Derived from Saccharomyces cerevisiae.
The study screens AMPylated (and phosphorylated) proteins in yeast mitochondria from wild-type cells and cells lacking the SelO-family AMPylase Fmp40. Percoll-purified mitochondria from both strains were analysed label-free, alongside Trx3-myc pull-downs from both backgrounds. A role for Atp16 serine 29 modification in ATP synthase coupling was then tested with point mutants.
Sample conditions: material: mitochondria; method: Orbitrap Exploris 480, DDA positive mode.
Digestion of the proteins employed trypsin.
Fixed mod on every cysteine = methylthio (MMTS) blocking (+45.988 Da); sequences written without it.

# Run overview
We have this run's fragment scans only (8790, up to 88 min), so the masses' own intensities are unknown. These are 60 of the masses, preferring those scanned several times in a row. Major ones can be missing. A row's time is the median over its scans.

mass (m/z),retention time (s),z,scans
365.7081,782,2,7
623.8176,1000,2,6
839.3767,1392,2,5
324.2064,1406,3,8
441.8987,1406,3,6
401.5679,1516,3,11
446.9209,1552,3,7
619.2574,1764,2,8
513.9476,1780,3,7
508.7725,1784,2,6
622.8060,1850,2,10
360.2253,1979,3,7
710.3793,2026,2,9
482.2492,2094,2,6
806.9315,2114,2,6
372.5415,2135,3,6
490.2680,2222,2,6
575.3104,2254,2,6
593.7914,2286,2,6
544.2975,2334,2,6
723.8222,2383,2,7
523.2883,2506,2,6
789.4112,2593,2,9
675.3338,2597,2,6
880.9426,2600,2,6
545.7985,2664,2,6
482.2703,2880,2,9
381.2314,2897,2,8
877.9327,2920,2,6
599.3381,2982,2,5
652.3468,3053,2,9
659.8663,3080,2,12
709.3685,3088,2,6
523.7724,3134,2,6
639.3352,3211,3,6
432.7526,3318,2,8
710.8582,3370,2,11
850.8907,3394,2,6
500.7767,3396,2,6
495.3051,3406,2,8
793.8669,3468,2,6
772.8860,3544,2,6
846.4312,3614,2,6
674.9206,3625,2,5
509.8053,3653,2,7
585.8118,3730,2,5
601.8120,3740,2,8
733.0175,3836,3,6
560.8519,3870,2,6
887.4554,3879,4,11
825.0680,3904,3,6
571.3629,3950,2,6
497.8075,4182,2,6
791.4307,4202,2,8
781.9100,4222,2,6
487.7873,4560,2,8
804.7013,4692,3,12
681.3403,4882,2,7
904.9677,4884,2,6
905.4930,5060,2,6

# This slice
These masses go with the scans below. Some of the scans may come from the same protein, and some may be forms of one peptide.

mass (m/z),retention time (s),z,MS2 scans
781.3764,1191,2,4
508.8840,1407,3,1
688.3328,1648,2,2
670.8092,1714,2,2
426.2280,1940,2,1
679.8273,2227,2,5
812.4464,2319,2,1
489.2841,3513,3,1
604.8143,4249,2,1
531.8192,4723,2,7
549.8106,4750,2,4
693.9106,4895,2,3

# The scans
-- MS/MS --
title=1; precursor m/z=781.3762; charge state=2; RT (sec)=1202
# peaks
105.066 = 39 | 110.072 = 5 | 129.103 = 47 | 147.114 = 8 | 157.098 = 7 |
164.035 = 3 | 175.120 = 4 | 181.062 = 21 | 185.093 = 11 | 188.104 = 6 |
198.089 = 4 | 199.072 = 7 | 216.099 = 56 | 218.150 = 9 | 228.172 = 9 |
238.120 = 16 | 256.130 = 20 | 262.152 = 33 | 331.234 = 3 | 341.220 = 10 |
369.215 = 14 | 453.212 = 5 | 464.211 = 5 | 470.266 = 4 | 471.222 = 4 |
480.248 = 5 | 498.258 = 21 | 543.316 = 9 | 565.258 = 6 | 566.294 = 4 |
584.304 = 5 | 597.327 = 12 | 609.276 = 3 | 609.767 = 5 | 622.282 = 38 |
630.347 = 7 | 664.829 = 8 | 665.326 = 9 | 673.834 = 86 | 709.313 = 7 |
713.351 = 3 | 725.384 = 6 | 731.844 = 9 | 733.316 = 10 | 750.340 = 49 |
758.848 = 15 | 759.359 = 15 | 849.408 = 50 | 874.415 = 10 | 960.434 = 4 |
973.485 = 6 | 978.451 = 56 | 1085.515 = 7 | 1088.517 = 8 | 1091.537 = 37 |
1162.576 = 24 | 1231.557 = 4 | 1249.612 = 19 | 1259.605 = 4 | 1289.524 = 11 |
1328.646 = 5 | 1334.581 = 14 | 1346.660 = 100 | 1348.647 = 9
Best hit: no confident match

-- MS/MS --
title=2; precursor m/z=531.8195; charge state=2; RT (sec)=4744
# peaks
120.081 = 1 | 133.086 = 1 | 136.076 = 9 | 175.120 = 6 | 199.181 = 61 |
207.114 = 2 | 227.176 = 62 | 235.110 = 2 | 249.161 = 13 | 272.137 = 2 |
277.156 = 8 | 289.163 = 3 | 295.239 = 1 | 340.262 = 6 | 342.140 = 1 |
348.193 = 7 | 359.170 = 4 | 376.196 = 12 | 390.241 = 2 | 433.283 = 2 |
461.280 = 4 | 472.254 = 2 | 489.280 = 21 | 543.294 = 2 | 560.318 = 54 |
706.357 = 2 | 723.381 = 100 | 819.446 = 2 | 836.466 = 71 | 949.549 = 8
Best hit: ILIRQLER plus a sodium ion in place of a proton (+21.982 Da), site not determined (0.70) / anything else (0.30)
Protein: Adenylate cyclase (CYR1, P08678), if the peptide is right
Annotation:
175.120	y1
199.181	a2
227.176	b2
340.262	b3
706.357	y5-NH3
723.381	y5
819.446	y6-NH3
836.466	y6
949.549	y7

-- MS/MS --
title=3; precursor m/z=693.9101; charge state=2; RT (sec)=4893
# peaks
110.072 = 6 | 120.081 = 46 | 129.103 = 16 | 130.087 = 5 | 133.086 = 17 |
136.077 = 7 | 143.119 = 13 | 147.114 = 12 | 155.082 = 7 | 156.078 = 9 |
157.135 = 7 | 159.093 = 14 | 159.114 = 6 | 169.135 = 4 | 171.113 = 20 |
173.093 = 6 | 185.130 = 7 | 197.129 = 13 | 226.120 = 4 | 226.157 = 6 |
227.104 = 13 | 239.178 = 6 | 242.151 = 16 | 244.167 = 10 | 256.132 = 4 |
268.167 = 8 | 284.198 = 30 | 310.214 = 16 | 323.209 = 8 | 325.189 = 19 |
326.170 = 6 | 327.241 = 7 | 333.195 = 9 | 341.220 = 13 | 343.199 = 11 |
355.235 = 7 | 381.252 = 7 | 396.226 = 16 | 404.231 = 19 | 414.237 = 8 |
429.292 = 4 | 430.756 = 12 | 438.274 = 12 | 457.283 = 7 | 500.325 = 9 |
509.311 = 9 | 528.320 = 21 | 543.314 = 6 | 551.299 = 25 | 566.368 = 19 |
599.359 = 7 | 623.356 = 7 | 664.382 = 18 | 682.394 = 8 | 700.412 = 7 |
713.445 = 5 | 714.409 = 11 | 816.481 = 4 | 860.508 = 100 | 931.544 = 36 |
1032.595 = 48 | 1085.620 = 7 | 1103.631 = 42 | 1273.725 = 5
Best hit: LGIATAPVLFAWK (0.99)
Protein: Hexaprenyl pyrophosphate synthase, mitochondrial (COQ1, P18900)
Annotation:
120.081	F immonium
129.103	y1-H2O
130.087	y1-NH3
143.119	a2
147.114	y1
155.082	int(AT-H2O)
157.135	int(IA-CO)
159.093	W immonium
169.135	int(PV-CO)
171.113	b2
173.093	int(AT)
185.130	int(IA)
197.129	int(PV)
242.151	int(GIA)
268.167	int(APV)
284.198	b3
310.214	int(PVL)
327.241	a4
333.195	y2
343.199	int(GIAT)
355.235	b4
381.252	int(APVL)
404.231	y3
430.756	y7++
438.274	b5-H2O
457.283	int(PVLF)
509.311	b6-H2O
528.320	int(PVLFA)
543.314	y10-H2O++
551.299	y4
664.382	y5
860.508	y7
931.544	y8
1032.595	y9
1085.620	y10-H2O
1103.631	y10
1273.725	y12

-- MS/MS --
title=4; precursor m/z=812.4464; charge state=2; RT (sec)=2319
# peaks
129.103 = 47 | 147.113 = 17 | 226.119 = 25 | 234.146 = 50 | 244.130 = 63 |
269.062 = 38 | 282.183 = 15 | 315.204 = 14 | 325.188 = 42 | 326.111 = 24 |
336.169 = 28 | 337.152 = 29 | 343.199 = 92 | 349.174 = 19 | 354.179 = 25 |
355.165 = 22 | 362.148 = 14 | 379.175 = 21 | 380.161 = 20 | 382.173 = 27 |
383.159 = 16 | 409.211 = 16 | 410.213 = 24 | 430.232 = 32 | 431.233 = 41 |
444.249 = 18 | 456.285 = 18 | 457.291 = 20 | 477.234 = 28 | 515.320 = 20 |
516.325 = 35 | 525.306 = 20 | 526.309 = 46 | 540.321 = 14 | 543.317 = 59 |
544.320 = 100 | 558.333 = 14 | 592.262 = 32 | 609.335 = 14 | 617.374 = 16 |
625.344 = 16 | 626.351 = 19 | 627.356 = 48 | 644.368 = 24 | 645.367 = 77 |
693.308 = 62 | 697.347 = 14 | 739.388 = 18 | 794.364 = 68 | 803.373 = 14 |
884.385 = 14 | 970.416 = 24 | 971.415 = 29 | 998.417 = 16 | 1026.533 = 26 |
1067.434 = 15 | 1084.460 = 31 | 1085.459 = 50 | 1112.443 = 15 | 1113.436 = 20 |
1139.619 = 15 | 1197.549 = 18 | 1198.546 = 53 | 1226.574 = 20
Best hit: VANLSLSTVNPAPANR (0.90)
Protein: Adenylate cyclase (CYR1, P08678)
Annotation:
625.344	y6
739.388	y7
1026.533	y10
1139.619	y11

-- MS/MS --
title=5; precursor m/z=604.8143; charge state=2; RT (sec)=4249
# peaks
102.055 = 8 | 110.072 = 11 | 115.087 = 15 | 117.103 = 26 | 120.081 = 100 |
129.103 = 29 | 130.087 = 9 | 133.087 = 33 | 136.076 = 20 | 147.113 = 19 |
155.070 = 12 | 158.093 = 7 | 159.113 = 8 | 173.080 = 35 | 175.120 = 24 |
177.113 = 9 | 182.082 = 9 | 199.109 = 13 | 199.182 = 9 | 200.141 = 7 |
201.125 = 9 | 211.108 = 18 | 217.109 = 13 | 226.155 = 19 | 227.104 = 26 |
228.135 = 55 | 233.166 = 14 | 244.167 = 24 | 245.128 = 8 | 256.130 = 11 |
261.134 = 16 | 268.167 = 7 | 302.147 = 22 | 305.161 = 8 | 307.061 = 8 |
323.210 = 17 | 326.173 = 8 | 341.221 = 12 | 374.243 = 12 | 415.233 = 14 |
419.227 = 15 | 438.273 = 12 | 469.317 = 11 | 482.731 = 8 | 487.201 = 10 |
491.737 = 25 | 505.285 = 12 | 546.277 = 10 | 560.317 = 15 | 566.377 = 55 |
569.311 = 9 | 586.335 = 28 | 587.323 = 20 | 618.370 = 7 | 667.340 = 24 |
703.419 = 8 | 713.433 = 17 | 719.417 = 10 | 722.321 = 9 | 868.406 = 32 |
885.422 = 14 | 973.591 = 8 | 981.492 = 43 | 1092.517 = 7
Best hit: VQLCTLMNIK (0.99)
Protein: Biotin synthase, mitochondrial (BIO2, P32451)
Annotation:
129.103	y1-H2O
130.087	y1-NH3
147.113	y1
200.141	a2
211.108	b2-NH3
228.135	b2
323.210	b3-H2O
341.221	b3
374.243	y3
505.285	y4
546.277	y9-H2O++
618.370	y5
719.417	y6
868.406	y7
981.492	y8
1092.517	y9-NH3

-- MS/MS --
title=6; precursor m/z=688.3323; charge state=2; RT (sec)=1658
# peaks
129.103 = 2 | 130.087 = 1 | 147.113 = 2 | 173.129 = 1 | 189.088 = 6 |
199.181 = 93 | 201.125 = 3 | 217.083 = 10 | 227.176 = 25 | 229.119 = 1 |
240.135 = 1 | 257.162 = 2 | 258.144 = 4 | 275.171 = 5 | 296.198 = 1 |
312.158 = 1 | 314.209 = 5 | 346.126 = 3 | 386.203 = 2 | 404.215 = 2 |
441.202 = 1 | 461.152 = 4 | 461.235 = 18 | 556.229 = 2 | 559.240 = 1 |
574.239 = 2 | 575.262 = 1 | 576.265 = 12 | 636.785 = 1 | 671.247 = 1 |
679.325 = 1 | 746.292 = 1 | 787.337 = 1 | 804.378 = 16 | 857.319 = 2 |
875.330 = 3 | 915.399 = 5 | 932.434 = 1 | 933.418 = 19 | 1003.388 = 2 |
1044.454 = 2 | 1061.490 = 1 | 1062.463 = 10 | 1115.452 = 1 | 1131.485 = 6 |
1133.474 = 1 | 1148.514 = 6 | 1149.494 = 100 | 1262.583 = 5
Best hit: unknown

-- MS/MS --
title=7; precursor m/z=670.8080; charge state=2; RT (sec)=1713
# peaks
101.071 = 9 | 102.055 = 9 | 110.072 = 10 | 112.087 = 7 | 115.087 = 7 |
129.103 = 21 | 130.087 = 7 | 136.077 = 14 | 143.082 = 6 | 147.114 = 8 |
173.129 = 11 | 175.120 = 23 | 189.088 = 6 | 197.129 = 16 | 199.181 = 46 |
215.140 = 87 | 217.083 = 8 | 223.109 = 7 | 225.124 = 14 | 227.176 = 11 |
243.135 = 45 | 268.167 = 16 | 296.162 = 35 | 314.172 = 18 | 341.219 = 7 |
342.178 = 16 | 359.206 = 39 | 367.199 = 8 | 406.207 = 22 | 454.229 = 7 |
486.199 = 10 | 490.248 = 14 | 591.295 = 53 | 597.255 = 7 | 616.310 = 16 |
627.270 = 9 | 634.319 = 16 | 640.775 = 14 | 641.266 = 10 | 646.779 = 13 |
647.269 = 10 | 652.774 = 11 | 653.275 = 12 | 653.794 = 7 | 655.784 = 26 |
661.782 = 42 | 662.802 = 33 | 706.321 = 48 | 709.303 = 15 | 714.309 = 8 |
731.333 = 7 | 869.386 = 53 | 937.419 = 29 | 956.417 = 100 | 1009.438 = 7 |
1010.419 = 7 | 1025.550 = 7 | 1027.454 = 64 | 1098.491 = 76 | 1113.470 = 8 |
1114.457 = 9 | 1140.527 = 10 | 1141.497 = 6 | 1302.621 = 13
Best hit: ELAASYDTMPSR (0.99)
Protein: Uncharacterized peptide chain release factor-like protein YLR281C, mitochondrial (YLR281C, Q05863)
Annotation:
102.055	a1
112.087	R-NH3 immonium
115.087	int(AA-CO)
136.077	Y immonium
143.082	int(AA)
175.120	y1
189.088	int(DT-CO)
215.140	a2
217.083	int(DT)
225.124	b2-H2O
243.135	b2
296.162	b3-H2O
314.172	b3
342.178	y3-NH3
359.206	y3
367.199	b4-H2O
454.229	b5-H2O
490.248	y4
591.295	y5
706.321	y6
869.386	y7
956.417	y8
1009.438	y9-H2O
1010.419	y9-NH3
1027.454	y9
1098.491	y10

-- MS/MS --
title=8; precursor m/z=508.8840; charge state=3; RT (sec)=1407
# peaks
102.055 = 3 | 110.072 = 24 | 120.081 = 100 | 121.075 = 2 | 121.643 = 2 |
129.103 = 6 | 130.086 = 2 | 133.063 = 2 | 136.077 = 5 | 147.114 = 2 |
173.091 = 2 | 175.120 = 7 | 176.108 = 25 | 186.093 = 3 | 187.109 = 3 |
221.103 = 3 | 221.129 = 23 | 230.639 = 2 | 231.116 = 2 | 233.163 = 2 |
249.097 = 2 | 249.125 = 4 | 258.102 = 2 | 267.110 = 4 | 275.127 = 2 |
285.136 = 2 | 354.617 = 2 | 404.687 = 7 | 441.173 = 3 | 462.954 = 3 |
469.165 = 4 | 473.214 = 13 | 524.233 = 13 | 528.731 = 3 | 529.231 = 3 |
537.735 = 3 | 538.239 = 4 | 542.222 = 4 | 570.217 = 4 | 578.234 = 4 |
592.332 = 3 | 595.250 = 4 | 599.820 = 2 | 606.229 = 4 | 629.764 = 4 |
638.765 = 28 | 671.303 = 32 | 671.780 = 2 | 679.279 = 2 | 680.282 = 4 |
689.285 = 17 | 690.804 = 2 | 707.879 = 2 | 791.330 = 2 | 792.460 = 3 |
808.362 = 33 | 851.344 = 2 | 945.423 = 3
Best hit: FTSDEHHFSMMR (0.99)
Protein: CDP-diacylglycerol--serine O-phosphatidyltransferase (CHO1, P08456)
Annotation:
102.055	E immonium
110.072	H immonium
120.081	F immonium
175.120	y1
221.129	a2
231.116	b2-H2O
249.097	int(EH-H2O)
249.125	b2
267.110	int(EH)
275.127	int(HH)
285.136	int(HF)
404.687	y6++
473.214	y7++
524.233	y4
528.731	y8-H2O++
529.231	y8-H2O++ 13C
537.735	y8++
538.239	y8++ 13C
595.250	y9++
629.764	y10-H2O++
638.765	y10++
671.303	y5
680.282	y11-H2O++
689.285	y11++
791.330	y6-NH3
808.362	y6
945.423	y7

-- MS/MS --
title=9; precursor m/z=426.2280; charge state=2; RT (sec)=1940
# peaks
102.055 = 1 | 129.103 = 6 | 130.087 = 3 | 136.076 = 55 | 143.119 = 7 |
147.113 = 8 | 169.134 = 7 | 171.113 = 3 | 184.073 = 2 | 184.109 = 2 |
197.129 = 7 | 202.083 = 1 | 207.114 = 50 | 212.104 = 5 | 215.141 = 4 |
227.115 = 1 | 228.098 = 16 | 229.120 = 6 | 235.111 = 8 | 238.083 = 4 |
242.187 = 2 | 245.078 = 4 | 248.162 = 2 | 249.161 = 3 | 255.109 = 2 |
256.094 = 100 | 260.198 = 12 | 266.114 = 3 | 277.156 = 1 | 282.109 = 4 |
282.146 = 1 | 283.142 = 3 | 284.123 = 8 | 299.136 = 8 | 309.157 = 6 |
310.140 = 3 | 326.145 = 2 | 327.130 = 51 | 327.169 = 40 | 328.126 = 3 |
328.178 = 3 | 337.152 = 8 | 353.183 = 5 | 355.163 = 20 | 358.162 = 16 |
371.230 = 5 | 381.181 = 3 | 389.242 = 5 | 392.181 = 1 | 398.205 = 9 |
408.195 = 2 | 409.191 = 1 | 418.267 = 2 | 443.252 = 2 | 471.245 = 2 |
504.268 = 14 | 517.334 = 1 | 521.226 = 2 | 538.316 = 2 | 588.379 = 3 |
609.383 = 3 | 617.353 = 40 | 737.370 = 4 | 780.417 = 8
Best hit: AYLDELK (0.99)
Protein: Cytochrome c oxidase subunit 6, mitochondrial (COX6, P00427)
Annotation:
102.055	E immonium
129.103	y1-H2O
130.087	y1-NH3
136.076	Y immonium
147.113	y1
207.114	a2
235.111	b2
242.187	y2-H2O
260.198	y2
358.162	int(LDE)
371.230	y3-H2O
389.242	y3
392.181	int(YLD)
471.245	int(LDEL)
504.268	y4
521.226	int(YLDE)
617.353	y5
780.417	y6

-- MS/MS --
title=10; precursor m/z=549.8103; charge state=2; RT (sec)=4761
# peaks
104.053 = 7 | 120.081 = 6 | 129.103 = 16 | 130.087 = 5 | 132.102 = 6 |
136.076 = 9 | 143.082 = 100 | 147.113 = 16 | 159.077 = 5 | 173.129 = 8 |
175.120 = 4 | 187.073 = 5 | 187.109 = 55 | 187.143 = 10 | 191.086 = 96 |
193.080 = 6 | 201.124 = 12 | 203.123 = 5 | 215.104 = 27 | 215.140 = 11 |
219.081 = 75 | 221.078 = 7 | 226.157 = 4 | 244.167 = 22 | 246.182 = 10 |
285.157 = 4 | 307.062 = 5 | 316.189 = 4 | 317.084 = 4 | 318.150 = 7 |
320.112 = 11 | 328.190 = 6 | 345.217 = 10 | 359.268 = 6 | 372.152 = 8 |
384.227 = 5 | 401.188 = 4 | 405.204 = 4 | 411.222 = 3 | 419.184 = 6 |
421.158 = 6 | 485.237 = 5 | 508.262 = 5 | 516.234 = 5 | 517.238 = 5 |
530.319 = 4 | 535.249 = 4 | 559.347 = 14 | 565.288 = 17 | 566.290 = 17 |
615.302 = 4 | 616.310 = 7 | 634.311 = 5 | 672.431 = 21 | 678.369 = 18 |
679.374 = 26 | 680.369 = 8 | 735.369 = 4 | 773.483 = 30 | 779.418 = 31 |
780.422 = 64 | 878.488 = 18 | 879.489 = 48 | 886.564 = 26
Best hit: SVMHLERVK (0.90)
Protein: AAA ATPase (SAP1, A6ZQZ7)
Annotation:
104.053	M immonium
129.103	y1-H2O
130.087	y1-NH3
147.113	y1
187.109	b2
246.182	y2
318.150	b3

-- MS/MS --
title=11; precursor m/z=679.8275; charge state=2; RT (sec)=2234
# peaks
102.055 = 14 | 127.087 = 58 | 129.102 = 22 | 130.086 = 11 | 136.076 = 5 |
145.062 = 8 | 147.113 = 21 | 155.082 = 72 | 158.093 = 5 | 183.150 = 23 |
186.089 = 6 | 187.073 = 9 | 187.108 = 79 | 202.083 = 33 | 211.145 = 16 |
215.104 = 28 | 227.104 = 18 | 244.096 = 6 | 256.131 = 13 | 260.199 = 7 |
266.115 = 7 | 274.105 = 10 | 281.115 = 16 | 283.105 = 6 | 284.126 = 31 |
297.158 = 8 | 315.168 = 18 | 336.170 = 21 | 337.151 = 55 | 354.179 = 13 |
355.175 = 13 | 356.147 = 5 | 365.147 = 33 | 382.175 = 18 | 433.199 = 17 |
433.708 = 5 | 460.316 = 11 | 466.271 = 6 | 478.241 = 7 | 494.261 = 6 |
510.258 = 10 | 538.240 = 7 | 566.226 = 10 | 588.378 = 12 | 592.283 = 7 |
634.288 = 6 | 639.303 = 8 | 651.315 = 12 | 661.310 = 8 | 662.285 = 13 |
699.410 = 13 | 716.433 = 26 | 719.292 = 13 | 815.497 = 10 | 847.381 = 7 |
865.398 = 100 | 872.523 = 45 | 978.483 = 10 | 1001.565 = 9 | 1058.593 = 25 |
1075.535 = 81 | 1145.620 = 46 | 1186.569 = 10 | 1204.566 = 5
Best hit: GPEPLPEETFDK (0.99)
Protein: Hexaprenyl pyrophosphate synthase, mitochondrial (COQ1, P18900)
Annotation:
102.055	E immonium
127.087	a2
129.102	y1-H2O
130.086	y1-NH3
147.113	y1
155.082	b2
256.131	a3
266.115	b3-H2O
284.126	b3
356.147	int(PEE)
433.199	y7++
466.271	a5
494.261	b5
510.258	y4
639.303	y5
651.315	y11++
719.292	int(PEETFD)
847.381	y7-H2O
865.398	y7
978.483	y8
1075.535	y9
1186.569	y10-H2O
1204.566	y10
Probably mixed in: DVSGEGVQQSLLK (2+, m/z 680.36): b2 215.104, y2 260.199, y4 460.316, y6 716.433, y7 815.497, y8 872.523, y9 1001.565, y10 1058.593, y11 1145.620

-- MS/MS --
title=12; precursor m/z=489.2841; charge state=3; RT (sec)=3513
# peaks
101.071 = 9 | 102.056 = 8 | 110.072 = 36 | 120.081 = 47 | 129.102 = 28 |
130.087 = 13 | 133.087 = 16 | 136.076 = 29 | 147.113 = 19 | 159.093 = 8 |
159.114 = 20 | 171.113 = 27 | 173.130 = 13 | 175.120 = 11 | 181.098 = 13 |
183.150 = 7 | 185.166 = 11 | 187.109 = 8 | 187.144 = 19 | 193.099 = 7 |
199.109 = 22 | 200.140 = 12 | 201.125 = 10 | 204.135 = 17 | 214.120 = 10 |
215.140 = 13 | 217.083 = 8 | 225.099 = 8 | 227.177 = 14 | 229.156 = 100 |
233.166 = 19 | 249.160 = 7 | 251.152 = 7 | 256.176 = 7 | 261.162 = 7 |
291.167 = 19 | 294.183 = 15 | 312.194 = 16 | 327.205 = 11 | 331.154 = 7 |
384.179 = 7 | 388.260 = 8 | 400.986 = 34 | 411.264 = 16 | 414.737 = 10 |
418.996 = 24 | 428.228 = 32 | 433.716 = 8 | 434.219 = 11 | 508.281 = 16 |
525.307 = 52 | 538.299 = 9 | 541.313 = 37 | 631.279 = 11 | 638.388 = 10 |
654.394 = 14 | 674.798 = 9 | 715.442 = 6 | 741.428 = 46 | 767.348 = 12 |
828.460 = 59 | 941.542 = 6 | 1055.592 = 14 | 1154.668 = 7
Best hit: PTIVNISSILHSGK (0.99)
Protein: 3-oxoacyl-[acyl-carrier-protein] reductase (OAR1, P35731)
Annotation:
110.072	H immonium
129.102	y1-H2O
130.087	y1-NH3
147.113	y1
171.113	a2
173.130	int(IS-CO)
181.098	b2-H2O
187.109	y2-NH3
187.144	int(TI-CO)
199.109	b2
201.125	int(IS)
204.135	y2
214.120	int(VN)
215.140	int(TI)
225.099	int(HS)
227.177	int(IL)
251.152	int(LH)
291.167	y3
294.183	b3-H2O
312.194	b3
327.205	int(IVN)
411.264	b4
414.737	y8++
428.228	y4
508.281	b5-NH3
525.307	b5
541.313	y5
638.388	b6
654.394	y6
741.428	y7
828.460	y8
941.542	y9
1055.592	y10
1154.668	y11

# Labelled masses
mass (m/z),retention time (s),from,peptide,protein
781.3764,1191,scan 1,unassigned,-
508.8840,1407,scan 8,FTSDEHHFSMMR,CHO1
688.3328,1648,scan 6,unassigned,-
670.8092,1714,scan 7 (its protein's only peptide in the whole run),ELAASYDTMPSR,YLR281C (rests on one peptide)
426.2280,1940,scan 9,AYLDELK,COX6
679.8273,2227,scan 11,GPEPLPEETFDK,COQ1
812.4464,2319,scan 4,VANLSLSTVNPAPANR,CYR1
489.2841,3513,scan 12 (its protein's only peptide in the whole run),PTIVNISSILHSGK,OAR1 (rests on one peptide)
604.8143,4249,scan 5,VQLCTLMNIK,BIO2
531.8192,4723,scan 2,"ILIRQLER plus a sodium ion in place of a proton (+21.982 Da), site not determined (uncertain)","CYR1, if the peptide is right"
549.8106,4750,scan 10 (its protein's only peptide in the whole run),SVMHLERVK,SAP1 (rests on one peptide)
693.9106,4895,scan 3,LGIATAPVLFAWK,COQ1

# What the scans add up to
- Scans 3 and 11: 2 peptides of Hexaprenyl pyrophosphate synthase, mitochondrial (COQ1, P18900). These scans cover residues 156-167 and 386-398 of its 473 residues.